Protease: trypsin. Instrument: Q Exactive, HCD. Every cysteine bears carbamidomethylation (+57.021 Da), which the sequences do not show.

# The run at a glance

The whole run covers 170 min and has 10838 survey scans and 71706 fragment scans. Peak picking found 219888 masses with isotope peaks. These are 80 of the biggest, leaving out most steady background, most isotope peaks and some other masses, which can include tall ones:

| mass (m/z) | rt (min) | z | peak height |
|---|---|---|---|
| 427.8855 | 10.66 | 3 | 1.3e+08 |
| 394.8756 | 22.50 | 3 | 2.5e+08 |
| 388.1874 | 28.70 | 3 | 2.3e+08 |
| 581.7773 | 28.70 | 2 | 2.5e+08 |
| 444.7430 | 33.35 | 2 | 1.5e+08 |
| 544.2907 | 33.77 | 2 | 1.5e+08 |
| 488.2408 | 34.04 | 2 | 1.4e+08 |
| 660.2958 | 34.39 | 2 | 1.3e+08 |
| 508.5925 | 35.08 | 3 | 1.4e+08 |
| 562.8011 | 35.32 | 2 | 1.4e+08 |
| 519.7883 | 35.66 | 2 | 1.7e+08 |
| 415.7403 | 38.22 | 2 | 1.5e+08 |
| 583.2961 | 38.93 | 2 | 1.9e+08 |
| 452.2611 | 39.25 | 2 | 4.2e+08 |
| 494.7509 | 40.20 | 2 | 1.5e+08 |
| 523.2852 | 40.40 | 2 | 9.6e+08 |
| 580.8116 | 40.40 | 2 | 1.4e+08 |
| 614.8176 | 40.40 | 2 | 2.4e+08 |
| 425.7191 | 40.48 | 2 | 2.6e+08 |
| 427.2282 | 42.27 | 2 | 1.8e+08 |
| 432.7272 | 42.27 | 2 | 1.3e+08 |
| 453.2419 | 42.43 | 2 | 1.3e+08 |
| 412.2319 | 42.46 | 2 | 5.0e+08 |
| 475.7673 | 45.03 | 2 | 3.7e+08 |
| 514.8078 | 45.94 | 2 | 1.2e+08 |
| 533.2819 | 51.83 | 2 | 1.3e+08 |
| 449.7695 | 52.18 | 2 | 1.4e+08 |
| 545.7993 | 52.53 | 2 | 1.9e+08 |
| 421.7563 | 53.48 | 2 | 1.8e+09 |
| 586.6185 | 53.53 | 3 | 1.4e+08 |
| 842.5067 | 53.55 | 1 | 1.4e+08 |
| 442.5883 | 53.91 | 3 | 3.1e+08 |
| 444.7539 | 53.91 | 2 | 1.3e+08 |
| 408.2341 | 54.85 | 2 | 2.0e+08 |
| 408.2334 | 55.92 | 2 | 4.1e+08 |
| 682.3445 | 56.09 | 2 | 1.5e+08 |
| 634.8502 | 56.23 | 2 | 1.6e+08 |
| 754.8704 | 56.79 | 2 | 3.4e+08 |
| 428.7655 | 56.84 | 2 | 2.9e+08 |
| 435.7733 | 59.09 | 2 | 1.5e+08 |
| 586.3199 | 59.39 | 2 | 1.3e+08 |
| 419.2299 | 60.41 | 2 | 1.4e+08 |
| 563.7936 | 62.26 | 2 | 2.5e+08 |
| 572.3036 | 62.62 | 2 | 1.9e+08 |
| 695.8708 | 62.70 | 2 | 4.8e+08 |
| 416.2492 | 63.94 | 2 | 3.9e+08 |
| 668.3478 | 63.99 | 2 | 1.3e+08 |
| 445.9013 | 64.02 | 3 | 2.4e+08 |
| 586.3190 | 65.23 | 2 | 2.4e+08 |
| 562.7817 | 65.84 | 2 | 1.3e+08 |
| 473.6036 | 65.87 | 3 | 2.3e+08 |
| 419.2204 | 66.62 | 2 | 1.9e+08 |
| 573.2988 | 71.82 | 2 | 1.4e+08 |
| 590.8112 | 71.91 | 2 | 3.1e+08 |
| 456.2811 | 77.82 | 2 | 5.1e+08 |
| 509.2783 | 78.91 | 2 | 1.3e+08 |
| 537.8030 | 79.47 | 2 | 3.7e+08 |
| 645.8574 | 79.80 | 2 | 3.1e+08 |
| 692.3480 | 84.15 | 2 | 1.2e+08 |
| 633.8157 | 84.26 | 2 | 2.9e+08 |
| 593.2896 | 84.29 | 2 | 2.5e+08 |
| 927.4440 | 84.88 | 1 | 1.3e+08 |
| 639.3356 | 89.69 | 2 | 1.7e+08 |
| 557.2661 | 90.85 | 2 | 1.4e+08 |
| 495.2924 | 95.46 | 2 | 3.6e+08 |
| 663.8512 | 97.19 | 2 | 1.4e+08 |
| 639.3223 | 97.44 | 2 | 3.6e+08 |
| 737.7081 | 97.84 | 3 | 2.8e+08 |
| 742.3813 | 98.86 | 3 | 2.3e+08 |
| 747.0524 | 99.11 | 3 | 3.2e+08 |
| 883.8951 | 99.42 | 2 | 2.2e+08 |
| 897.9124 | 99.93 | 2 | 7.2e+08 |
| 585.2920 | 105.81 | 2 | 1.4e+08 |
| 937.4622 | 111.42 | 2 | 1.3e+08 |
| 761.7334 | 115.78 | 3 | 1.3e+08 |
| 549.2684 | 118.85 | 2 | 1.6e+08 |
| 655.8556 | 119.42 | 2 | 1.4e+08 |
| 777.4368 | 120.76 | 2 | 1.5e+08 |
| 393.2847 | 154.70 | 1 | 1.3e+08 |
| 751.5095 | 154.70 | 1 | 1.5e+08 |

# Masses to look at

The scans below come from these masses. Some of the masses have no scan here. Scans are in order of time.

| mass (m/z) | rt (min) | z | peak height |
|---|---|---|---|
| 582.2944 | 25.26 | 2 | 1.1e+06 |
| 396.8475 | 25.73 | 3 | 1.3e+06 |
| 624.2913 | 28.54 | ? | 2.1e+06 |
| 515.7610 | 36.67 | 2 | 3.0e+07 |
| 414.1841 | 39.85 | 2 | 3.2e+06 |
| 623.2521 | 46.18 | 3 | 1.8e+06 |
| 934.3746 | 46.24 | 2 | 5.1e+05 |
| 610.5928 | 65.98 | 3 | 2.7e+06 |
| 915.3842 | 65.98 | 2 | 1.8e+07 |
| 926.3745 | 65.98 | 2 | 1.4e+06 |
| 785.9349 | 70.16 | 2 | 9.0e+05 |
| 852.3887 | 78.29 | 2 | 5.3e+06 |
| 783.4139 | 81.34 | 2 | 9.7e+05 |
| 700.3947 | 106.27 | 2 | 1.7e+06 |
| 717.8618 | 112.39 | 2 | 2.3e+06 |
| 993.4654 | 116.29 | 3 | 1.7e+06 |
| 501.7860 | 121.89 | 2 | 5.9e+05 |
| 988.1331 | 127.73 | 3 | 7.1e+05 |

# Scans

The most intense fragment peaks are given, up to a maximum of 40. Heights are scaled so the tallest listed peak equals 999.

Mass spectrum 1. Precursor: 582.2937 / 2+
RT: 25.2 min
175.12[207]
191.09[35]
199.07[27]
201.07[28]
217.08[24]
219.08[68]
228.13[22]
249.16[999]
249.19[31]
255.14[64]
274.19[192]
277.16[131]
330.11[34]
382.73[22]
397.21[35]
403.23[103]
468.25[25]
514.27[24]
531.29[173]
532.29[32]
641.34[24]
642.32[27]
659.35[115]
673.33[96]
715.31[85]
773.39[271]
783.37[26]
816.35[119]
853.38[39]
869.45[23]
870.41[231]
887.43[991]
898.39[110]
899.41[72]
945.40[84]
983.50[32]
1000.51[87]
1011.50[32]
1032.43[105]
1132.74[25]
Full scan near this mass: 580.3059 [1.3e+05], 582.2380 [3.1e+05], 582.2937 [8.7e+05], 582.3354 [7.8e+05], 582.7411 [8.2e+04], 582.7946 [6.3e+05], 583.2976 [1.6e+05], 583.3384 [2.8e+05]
Rank 1: YINNQQEVR
P(correct): 0.99
Other candidates: none close
Ion assignments:
| m/z | ion |
|---|---|
| 175.12 | y1 |
| 228.13 | int IN |
| 249.16 | a2 |
| 274.19 | y2 |
| 277.16 | b2 |
| 403.23 | y3 |
| 514.27 | y4-NH3 |
| 531.29 | y4 |
| 641.34 | y5-H2O |
| 642.32 | y5-NH3 |
| 659.35 | y5 |
| 773.39 | y6 |
| 870.41 | y7-NH3 |
| 887.43 | y7 |
| 1000.51 | y8 |

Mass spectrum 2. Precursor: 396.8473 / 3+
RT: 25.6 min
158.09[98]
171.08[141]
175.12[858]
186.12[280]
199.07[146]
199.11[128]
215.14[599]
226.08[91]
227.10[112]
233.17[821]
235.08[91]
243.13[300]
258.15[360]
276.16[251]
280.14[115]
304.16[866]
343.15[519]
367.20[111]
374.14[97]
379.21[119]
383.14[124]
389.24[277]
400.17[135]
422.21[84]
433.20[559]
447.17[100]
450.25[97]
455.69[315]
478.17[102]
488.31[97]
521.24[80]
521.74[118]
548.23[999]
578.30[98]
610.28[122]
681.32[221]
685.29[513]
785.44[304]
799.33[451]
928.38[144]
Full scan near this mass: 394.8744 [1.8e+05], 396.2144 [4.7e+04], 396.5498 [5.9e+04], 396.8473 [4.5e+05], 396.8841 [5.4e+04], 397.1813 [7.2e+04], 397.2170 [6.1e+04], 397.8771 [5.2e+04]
Rank 1: FIENHDEER
P(correct): 0.99
Other candidates: none close
Ion assignments:
| m/z | ion |
|---|---|
| 158.09 | y1-NH3 |
| 175.12 | y1 |
| 215.14 | int IE-CO |
| 233.17 | a2 |
| 243.13 | int IE |
| 304.16 | y2 |
| 343.15 | y5²⁺ |
| 400.17 | y6²⁺ |
| 433.20 | y3 |
| 455.69 | y7-H2O²⁺ |
| 521.24 | y8²⁺ |
| 548.23 | y4 |
| 685.29 | y5 |
| 799.33 | y6 |
| 928.38 | y7 |

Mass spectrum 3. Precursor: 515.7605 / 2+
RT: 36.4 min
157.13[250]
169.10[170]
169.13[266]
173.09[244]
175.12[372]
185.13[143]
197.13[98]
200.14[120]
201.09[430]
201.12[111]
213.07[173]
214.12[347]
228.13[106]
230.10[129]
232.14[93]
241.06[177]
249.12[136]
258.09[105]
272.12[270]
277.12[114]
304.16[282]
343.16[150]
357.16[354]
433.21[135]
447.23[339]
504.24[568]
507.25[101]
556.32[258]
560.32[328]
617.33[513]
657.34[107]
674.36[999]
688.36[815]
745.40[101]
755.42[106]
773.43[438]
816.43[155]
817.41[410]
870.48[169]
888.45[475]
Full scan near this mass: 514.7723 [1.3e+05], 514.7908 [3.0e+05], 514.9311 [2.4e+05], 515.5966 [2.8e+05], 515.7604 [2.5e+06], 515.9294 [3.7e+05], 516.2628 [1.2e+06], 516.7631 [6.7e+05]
Rank 1: CPVNINTGR
P(correct): 0.99
Other candidates: none close
Ion assignments:
| m/z | ion |
|---|---|
| 175.12 | y1 |
| 230.10 | a2 |
| 232.14 | y2 |
| 357.16 | b3 |
| 447.23 | y4 |
| 507.25 | p-NH3²⁺ |
| 560.32 | y5 |
| 657.34 | y6-NH3 |
| 674.36 | y6 |
| 755.42 | y7-H2O |
| 773.43 | y7 |
| 870.48 | y8 |

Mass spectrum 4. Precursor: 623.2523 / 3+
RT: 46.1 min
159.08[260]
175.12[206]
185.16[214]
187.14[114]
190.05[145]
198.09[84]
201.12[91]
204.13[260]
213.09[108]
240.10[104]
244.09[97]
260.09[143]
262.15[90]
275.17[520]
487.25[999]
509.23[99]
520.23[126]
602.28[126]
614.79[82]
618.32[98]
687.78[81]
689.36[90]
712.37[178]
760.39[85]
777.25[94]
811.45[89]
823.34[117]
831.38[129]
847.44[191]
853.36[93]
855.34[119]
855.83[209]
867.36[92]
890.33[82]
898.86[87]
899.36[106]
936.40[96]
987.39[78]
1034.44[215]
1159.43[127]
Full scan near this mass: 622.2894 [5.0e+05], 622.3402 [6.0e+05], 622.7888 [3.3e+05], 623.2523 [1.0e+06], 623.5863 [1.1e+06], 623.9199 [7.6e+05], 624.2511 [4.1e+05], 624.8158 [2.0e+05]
Rank 1: ASGDYCTIM[Oxidation]TQDPDAGK with a sodium ion in place of a proton (+21.982 Da) (unlocalised)
P(correct): 0.90
Other candidates: none close
Ion assignments:
| m/z | ion |
|---|---|
| 159.08 | b2 |
| 198.09 | b3-H2O |
| 204.13 | y2 |
| 213.09 | int DP |
| 244.09 | int QD |
| 275.17 | y3 |
| 487.25 | y5 |
| 602.28 | y6 |
| 777.25 | b7 |
| 823.34 | y15-CH4SO²⁺ |
| 831.38 | y8 |
| 855.34 | y15²⁺ |
| 890.33 | b8 |
| 898.86 | y16²⁺ |

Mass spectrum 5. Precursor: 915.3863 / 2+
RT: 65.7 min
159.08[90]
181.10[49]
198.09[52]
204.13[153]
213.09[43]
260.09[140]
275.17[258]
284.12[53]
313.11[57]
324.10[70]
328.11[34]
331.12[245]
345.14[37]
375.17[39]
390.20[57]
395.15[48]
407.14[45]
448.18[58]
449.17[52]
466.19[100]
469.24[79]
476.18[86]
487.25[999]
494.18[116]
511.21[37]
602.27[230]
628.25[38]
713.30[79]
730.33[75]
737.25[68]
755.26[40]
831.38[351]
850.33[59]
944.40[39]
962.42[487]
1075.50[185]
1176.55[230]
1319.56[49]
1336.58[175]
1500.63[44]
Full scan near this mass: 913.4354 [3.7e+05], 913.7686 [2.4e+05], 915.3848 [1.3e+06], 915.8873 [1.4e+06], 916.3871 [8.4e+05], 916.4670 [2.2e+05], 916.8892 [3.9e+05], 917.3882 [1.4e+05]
Relative to scan 4, this peptide measures about 37.98 Da lighter. The peaks in common include scan 4's b2, y2, y3, y5, y6 and y8.
Rank 1: ASGDYCTIMTQDPDAGK
P(correct): 0.99
Other candidates: none close
Ion assignments:
| m/z | ion |
|---|---|
| 159.08 | b2 |
| 198.09 | b3-H2O |
| 204.13 | y2 |
| 213.09 | int DP |
| 260.09 | int SGD |
| 275.17 | y3 |
| 284.12 | int PDA |
| 313.11 | b4-H2O |
| 324.10 | int YC |
| 328.11 | int DPD |
| 331.12 | b4 |
| 345.14 | int TQD |
| 375.17 | int CTI |
| 390.20 | y4 |
| 466.19 | a5 |
| 469.24 | y5-H2O |
| 476.18 | b5-H2O |
| 487.25 | y5 |
| 494.18 | b5 |
| 602.27 | y6 |
| 713.30 | y7-NH3 |
| 730.33 | y7 |
| 737.25 | b7-H2O |
| 755.26 | b7 |
| 831.38 | y8 |
| 850.33 | b8-H2O |
| 944.40 | y9-H2O |
| 962.42 | y9 |
| 1075.50 | y10 |
| 1176.55 | y11 |
| 1319.56 | y12-NH3 |
| 1336.58 | y12 |

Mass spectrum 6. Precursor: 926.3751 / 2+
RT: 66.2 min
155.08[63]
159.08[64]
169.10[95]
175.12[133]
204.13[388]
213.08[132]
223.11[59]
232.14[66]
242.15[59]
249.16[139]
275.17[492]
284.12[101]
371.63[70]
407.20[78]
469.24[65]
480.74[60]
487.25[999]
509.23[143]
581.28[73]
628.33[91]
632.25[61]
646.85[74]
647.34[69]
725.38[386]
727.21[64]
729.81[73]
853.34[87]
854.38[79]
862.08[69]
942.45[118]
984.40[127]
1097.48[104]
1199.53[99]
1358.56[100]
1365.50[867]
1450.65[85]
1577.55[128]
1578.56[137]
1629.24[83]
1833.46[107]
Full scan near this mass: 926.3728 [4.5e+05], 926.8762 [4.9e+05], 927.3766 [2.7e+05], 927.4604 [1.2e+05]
Rank 1: ASGDYCTIMTQDPDAGK plus a sodium ion in place of a proton (+21.982 Da), site not determined
P(correct): 0.40
Other candidates: other (0.60)
Ion assignments:
| m/z | ion |
|---|---|
| 159.08 | b2 |
| 204.13 | y2 |
| 213.08 | int PD |
| 275.17 | y3 |
| 284.12 | int PDA |
| 469.24 | y5-H2O |
| 487.25 | y5 |
| 984.40 | y9 |
| 1097.48 | y10 |
| 1358.56 | y12 |
| 1365.50 | b12 |

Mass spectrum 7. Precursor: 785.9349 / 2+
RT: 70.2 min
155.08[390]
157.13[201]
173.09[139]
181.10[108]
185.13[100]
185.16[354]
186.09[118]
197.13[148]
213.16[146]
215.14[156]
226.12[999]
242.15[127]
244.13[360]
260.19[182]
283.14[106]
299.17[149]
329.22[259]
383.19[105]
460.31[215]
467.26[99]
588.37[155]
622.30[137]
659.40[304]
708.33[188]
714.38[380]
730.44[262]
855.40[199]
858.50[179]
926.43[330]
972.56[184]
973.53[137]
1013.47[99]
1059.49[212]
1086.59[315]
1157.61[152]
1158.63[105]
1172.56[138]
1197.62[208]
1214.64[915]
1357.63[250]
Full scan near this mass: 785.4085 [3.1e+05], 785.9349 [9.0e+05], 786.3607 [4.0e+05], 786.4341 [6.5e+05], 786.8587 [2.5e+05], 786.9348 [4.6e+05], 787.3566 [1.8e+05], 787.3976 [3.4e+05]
Rank 1: ATAIGANNQAAQSILK
P(correct): 0.90
Other candidates: none close
Ion assignments:
| m/z | ion |
|---|---|
| 155.08 | b2-H2O |
| 157.13 | int AI-CO |
| 173.09 | b2 |
| 185.13 | int AI |
| 186.09 | int AN |
| 226.12 | b3-H2O |
| 242.15 | int AIG |
| 244.13 | b3 |
| 260.19 | y2 |
| 460.31 | y4 |
| 467.26 | b6-H2O |
| 588.37 | y5 |
| 659.40 | y6 |
| 730.44 | y7 |
| 858.50 | y8 |
| 1086.59 | y10 |
| 1157.61 | y11 |
| 1197.62 | y12-NH3 |
| 1214.64 | y12 |

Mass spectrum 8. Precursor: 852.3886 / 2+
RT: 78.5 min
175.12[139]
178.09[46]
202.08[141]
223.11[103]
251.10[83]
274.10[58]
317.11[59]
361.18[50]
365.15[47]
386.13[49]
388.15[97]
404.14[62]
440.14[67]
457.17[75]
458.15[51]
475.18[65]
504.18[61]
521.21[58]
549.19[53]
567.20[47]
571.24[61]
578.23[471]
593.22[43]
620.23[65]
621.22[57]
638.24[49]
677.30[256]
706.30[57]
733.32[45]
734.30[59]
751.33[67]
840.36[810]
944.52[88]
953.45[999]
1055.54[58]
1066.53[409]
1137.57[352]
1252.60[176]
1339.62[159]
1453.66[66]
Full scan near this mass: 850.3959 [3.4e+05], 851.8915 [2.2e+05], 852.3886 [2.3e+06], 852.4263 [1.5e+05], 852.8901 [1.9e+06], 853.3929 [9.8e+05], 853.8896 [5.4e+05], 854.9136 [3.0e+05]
Rank 1: no reliable match

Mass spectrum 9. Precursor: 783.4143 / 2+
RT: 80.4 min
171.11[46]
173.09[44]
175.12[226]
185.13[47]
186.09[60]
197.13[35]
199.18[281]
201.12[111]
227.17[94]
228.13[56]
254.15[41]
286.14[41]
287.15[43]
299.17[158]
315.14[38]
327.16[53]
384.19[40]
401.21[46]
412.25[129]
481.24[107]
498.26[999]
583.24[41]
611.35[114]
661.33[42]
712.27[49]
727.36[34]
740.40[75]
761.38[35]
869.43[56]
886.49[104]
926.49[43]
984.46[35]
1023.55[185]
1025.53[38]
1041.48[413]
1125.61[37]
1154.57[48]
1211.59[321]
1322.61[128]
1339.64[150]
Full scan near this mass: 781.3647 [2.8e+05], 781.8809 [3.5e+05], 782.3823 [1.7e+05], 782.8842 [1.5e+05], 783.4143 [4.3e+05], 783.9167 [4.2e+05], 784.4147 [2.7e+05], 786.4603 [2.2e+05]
Rank 1: LIQGLGDEEIPPER
P(correct): 0.99
Other candidates: none close
Ion assignments:
| m/z | ion |
|---|---|
| 171.11 | int GL |
| 175.12 | y1 |
| 186.09 | int QG |
| 199.18 | a2 |
| 227.17 | b2 |
| 228.13 | int GLG |
| 286.14 | int LGD |
| 299.17 | int IQG |
| 384.19 | y3-NH3 |
| 401.21 | y3 |
| 412.25 | b4 |
| 481.24 | y4-NH3 |
| 498.26 | y4 |
| 611.35 | y5 |
| 661.33 | y12-H2O²⁺ |
| 740.40 | y6 |
| 869.43 | y7 |
| 984.46 | y8 |
| 1041.48 | y9 |
| 1154.57 | y10 |
| 1211.59 | y11 |
| 1322.61 | y12-NH3 |
| 1339.64 | y12 |

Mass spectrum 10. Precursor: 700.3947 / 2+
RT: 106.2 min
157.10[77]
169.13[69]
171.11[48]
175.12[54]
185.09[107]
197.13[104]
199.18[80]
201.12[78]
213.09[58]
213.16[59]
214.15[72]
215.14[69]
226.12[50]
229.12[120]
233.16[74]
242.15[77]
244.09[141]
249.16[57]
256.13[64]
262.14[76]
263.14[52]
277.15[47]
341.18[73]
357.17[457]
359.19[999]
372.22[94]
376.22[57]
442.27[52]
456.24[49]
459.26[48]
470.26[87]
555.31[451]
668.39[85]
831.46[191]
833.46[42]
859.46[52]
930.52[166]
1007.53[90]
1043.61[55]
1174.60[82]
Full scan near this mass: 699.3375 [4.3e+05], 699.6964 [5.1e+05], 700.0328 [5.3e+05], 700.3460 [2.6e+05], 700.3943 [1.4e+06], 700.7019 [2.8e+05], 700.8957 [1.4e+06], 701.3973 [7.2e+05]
Rank 1: LDQLVYIPVPDK
P(correct): 0.99
Other candidates: none close
Ion assignments:
| m/z | ion |
|---|---|
| 169.13 | int PV-CO |
| 185.09 | int PD-CO |
| 197.13 | int PV |
| 201.12 | a2 |
| 213.09 | int PD |
| 213.16 | int LV |
| 214.15 | int QL-CO |
| 229.12 | b2 |
| 242.15 | int QL |
| 244.09 | int DQ |
| 249.16 | int YI-CO |
| 262.14 | y2 |
| 263.14 | int VY |
| 277.15 | int YI |
| 341.18 | y3-H2O |
| 357.17 | b3 |
| 359.19 | y3 |
| 376.22 | int LVY |
| 442.27 | a4 |
| 456.24 | int DQLV |
| 470.26 | b4 |
| 555.31 | y5 |
| 668.39 | y6 |
| 831.46 | y7 |
| 930.52 | y8 |
| 1043.61 | y9 |

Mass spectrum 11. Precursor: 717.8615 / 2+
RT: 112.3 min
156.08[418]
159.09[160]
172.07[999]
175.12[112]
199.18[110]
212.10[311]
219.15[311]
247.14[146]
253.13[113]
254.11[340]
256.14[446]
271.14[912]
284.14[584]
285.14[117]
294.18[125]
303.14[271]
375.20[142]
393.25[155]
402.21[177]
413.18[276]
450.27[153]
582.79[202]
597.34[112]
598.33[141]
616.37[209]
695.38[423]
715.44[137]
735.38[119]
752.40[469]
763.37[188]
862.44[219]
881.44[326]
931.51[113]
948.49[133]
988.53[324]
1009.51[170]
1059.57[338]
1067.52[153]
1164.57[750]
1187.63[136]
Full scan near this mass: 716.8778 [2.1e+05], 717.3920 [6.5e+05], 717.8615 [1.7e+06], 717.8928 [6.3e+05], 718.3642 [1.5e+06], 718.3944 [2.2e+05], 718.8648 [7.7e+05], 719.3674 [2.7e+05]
Rank 1: NGVPWEGPPVVFH
P(correct): 0.99
Other candidates: none close
Ion assignments:
| m/z | ion |
|---|---|
| 156.08 | y1 |
| 159.09 | Imm-W |
| 172.07 | b2 |
| 253.13 | b3-H2O |
| 254.11 | b3-NH3 |
| 256.14 | int PW-CO |
| 271.14 | b3 |
| 284.14 | int PW |
| 294.18 | int PPV |
| 303.14 | y2 |
| 393.25 | int PPVV |
| 402.21 | y3 |
| 413.18 | int PWE |
| 582.79 | y10²⁺ |
| 598.33 | y5 |
| 695.38 | y6 |
| 752.40 | y7 |
| 881.44 | y8 |
| 1067.52 | y9 |
| 1164.57 | y10 |
Another precursor seems to contribute: FVQAGSEVSALLGR, 2+, precursor 717.39. Ions: y1 175.12, b2 247.14, b3 375.20, y6 616.37, y7 715.44, y9 931.51, y10 988.53, y11 1059.57, y12 1187.63

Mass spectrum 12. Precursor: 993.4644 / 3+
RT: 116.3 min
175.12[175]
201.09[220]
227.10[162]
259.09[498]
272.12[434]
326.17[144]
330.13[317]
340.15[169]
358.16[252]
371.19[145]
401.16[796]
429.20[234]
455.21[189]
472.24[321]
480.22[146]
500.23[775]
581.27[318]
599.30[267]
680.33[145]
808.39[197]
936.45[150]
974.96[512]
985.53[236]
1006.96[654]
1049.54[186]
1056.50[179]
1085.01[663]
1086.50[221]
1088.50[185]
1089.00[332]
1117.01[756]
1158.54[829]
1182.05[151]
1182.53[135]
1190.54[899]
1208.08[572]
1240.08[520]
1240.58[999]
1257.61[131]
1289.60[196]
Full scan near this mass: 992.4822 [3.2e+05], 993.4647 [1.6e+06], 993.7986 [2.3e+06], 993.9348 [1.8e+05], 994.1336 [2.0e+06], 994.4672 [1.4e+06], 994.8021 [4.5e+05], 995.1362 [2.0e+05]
Rank 1: AAEEVVFGYPEVTTGAGNDLQQVTSM[Oxidation]AR, carrying a sodium ion in place of a proton (+21.982 Da) at an undetermined site
P(correct): 0.90
Other candidates: none close
Ion assignments:
| m/z | ion |
|---|---|
| 175.12 | y1 |
| 201.09 | int AE |
| 259.09 | int EE |
| 272.12 | b3 |
| 330.13 | int AEE |
| 340.15 | int EEV-H2O |
| 358.16 | int EEV |
| 401.16 | b4 |
| 429.20 | int AEEV |
| 472.24 | a5 |
| 480.22 | y4 |
| 500.23 | b5 |
| 581.27 | y5 |
| 599.30 | b6 |
| 680.33 | y6 |
| 808.39 | y7 |
| 936.45 | y8 |
| 974.96 | y19-CH4SO²⁺ |
| 985.53 | y9-CH4SO |
| 1006.96 | y19²⁺ |
| 1049.54 | y9 |
| 1056.50 | y20-CH4SO²⁺ |
| 1085.01 | y21-CH4SO²⁺ |
| 1088.50 | y20²⁺ |
| 1089.00 | y20²⁺ M+1 |
| 1117.01 | y21²⁺ |
| 1158.54 | y22-CH4SO²⁺ |
| 1190.54 | y22²⁺ |
| 1208.08 | y23-CH4SO²⁺ |
| 1240.08 | y23²⁺ |
| 1240.58 | y23²⁺ M+1 |
| 1257.61 | y24-CH4SO²⁺ |
| 1289.60 | y24²⁺ |

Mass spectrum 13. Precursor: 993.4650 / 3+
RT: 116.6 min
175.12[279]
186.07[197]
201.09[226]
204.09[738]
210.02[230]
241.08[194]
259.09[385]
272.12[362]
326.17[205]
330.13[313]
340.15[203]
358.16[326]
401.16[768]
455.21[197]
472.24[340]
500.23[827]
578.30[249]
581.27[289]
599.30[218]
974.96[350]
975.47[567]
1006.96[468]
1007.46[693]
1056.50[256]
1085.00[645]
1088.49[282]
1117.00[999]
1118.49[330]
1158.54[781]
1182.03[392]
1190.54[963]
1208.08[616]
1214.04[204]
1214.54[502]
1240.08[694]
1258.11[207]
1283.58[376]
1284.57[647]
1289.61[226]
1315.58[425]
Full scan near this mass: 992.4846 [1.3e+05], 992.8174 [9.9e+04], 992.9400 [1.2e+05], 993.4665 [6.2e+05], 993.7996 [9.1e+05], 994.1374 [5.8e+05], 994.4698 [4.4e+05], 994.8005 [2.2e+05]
Rank 1: AAEEVVFGYPEVTTGAGNDLQQVTSM[Oxidation]AR, carrying a sodium ion in place of a proton (+21.982 Da) at an undetermined site
P(correct): 0.40
Other candidates: other (0.60)
Ion assignments:
| m/z | ion |
|---|---|
| 175.12 | y1 |
| 201.09 | int AE |
| 241.08 | int EE-H2O |
| 259.09 | int EE |
| 272.12 | b3 |
| 330.13 | int AEE |
| 340.15 | int EEV-H2O |
| 358.16 | int EEV |
| 401.16 | b4 |
| 472.24 | a5 |
| 500.23 | b5 |
| 581.27 | y5 |
| 599.30 | b6 |
| 1006.96 | y19²⁺ |
| 1007.46 | y19²⁺ M+1 |
| 1056.50 | y20-CH4SO²⁺ |
| 1085.00 | y21-CH4SO²⁺ |
| 1088.49 | y20²⁺ |
| 1117.00 | y21²⁺ |
| 1158.54 | y22-CH4SO²⁺ |
| 1182.03 | y22-NH3²⁺ |
| 1190.54 | y22²⁺ |
| 1208.08 | y23-CH4SO²⁺ |
| 1214.54 | b11 |
| 1240.08 | y23²⁺ |
| 1289.61 | y24²⁺ |

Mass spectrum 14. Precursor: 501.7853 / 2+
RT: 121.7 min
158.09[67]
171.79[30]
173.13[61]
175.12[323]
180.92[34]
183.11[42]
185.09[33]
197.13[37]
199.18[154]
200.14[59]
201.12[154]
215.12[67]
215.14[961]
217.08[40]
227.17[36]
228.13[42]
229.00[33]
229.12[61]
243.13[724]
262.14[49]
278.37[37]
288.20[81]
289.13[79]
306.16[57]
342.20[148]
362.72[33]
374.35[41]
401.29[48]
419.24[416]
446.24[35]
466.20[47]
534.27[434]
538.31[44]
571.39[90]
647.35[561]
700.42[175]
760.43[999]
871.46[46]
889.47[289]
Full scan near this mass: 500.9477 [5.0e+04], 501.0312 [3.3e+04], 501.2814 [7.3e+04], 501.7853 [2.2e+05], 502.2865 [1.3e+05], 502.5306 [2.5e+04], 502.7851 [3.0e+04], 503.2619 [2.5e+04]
Rank 1: LEILDIMR
P(correct): 0.99
Other candidates: none close
Ion assignments:
| m/z | ion |
|---|---|
| 158.09 | y1-NH3 |
| 175.12 | y1 |
| 199.18 | int IL-CO |
| 201.12 | int LD-CO |
| 215.14 | a2 |
| 227.17 | int IL |
| 229.12 | int LD |
| 243.13 | b2 |
| 289.13 | y2-NH3 |
| 306.16 | y2 |
| 342.20 | int ILD |
| 419.24 | y3 |
| 534.27 | y4 |
| 647.35 | y5 |
| 760.43 | y6 |
| 871.46 | y7-H2O |
| 889.47 | y7 |

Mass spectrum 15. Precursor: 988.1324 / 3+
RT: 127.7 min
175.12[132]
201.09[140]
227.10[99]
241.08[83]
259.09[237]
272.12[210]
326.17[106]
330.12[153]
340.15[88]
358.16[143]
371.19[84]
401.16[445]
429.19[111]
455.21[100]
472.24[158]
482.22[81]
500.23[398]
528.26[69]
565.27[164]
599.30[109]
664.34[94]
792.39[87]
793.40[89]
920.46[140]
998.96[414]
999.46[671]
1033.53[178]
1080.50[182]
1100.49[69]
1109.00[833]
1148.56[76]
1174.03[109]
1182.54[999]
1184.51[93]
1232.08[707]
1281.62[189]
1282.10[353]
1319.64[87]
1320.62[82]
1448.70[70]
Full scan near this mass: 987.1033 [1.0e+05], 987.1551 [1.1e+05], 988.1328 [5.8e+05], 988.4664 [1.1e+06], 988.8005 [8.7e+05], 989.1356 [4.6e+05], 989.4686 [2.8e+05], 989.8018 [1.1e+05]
Relative to scan 12, this peptide measures about 16.00 Da lighter. Shared peaks include that scan's b3, b4, b5, b6 and y1. Moved by the same mass: scan 12's y5 to 565.27, y6 to 664.34, y7 to 792.39, y8 to 920.46, y9 to 1033.53.
Rank 1: AAEEVVFGYPEVTTGAGNDLQQVTSMAR plus a sodium ion in place of a proton (+21.982 Da), site not determined
P(correct): 0.90
Other candidates: none close
Ion assignments:
| m/z | ion |
|---|---|
| 175.12 | y1 |
| 201.09 | int AE |
| 241.08 | int EE-H2O |
| 259.09 | int EE |
| 272.12 | b3 |
| 330.12 | int AEE |
| 340.15 | int EEV-H2O |
| 358.16 | int EEV |
| 401.16 | b4 |
| 429.19 | int AEEV |
| 472.24 | a5 |
| 482.22 | b5-H2O |
| 500.23 | b5 |
| 565.27 | y5 |
| 599.30 | b6 |
| 664.34 | y6 |
| 792.39 | y7 |
| 793.40 | y7 M+1 |
| 920.46 | y8 |
| 998.96 | y19²⁺ |
| 999.46 | y19²⁺ M+1 |
| 1033.53 | y9 |
| 1080.50 | y20²⁺ |
| 1100.49 | y21-NH3²⁺ |
| 1109.00 | y21²⁺ |
| 1148.56 | y10 |
| 1174.03 | y22-NH3²⁺ |
| 1182.54 | y22²⁺ |
| 1232.08 | y23²⁺ |
| 1281.62 | y24²⁺ |
| 1319.64 | y12 |

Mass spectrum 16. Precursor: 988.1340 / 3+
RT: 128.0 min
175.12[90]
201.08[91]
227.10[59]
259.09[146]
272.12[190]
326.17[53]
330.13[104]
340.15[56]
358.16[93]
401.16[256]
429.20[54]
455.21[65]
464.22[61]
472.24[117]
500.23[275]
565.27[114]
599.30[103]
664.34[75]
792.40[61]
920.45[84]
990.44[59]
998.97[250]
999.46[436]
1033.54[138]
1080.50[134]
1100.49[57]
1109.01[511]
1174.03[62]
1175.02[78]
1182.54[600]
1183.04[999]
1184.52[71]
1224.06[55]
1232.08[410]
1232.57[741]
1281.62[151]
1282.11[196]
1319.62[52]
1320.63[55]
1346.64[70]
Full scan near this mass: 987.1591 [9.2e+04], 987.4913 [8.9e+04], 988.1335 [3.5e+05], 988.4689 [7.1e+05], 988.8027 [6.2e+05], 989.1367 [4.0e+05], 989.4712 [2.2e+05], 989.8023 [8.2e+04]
The same precursor as scan 15 and at about the same time. The peaks in common include scan 15's y9, y12, y19²⁺, y20²⁺, y21²⁺, y22²⁺, y23²⁺ and y24²⁺.
Rank 1: AAEEVVFGYPEVTTGAGNDLQQVTSMAR, carrying a sodium ion in place of a proton (+21.982 Da) at an undetermined site
P(correct): 0.90
Other candidates: none close
Ion assignments:
| m/z | ion |
|---|---|
| 175.12 | y1 |
| 201.08 | int AE |
| 259.09 | int EE |
| 272.12 | b3 |
| 330.13 | int AEE |
| 340.15 | int EEV-H2O |
| 358.16 | int EEV |
| 401.16 | b4 |
| 429.20 | int AEEV |
| 464.22 | y4 |
| 472.24 | a5 |
| 500.23 | b5 |
| 565.27 | y5 |
| 599.30 | b6 |
| 664.34 | y6 |
| 792.40 | y7 |
| 920.45 | y8 |
| 990.44 | y19-NH3²⁺ |
| 998.97 | y19²⁺ |
| 999.46 | y19²⁺ M+1 |
| 1033.54 | y9 |
| 1080.50 | y20²⁺ |
| 1100.49 | y21-NH3²⁺ |
| 1109.01 | y21²⁺ |
| 1174.03 | y22-NH3²⁺ |
| 1182.54 | y22²⁺ |
| 1183.04 | y22²⁺ M+1 |
| 1232.08 | y23²⁺ |
| 1232.57 | y23²⁺ M+1 |
| 1281.62 | y24²⁺ |
| 1319.62 | y12 |
| 1320.63 | y12 M+1 |

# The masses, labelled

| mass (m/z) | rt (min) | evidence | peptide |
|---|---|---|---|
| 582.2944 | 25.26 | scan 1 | YINNQQEVR |
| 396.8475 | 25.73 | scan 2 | FIENHDEER |
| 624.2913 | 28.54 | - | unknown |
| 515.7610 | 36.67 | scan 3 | CPVNINTGR |
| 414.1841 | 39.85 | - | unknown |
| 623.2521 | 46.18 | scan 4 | ASGDYCTIM[Oxidation]TQDPDAGK and a sodium ion in place of a proton (+21.982 Da), position not fixed by the fragments |
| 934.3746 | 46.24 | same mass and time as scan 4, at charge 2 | ASGDYCTIM[Oxidation]TQDPDAGK plus a sodium ion in place of a proton (+21.982 Da), site not determined |
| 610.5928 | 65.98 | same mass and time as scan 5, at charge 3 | ASGDYCTIMTQDPDAGK |
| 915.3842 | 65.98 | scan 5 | ASGDYCTIMTQDPDAGK |
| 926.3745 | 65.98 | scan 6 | ASGDYCTIMTQDPDAGK and a sodium ion in place of a proton (+21.982 Da), position not fixed by the fragments (only a guess) |
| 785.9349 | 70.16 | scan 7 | ATAIGANNQAAQSILK |
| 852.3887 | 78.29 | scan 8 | unknown |
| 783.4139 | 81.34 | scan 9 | LIQGLGDEEIPPER |
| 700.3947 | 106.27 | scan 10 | LDQLVYIPVPDK |
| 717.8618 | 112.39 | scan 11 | NGVPWEGPPVVFH |
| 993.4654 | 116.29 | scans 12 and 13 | AAEEVVFGYPEVTTGAGNDLQQVTSM[Oxidation]AR with a sodium ion in place of a proton (+21.982 Da); the site is not settled |
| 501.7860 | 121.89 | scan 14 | LEILDIMR |
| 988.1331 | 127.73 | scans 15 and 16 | AAEEVVFGYPEVTTGAGNDLQQVTSMAR + a sodium ion in place of a proton (+21.982 Da) (site open) |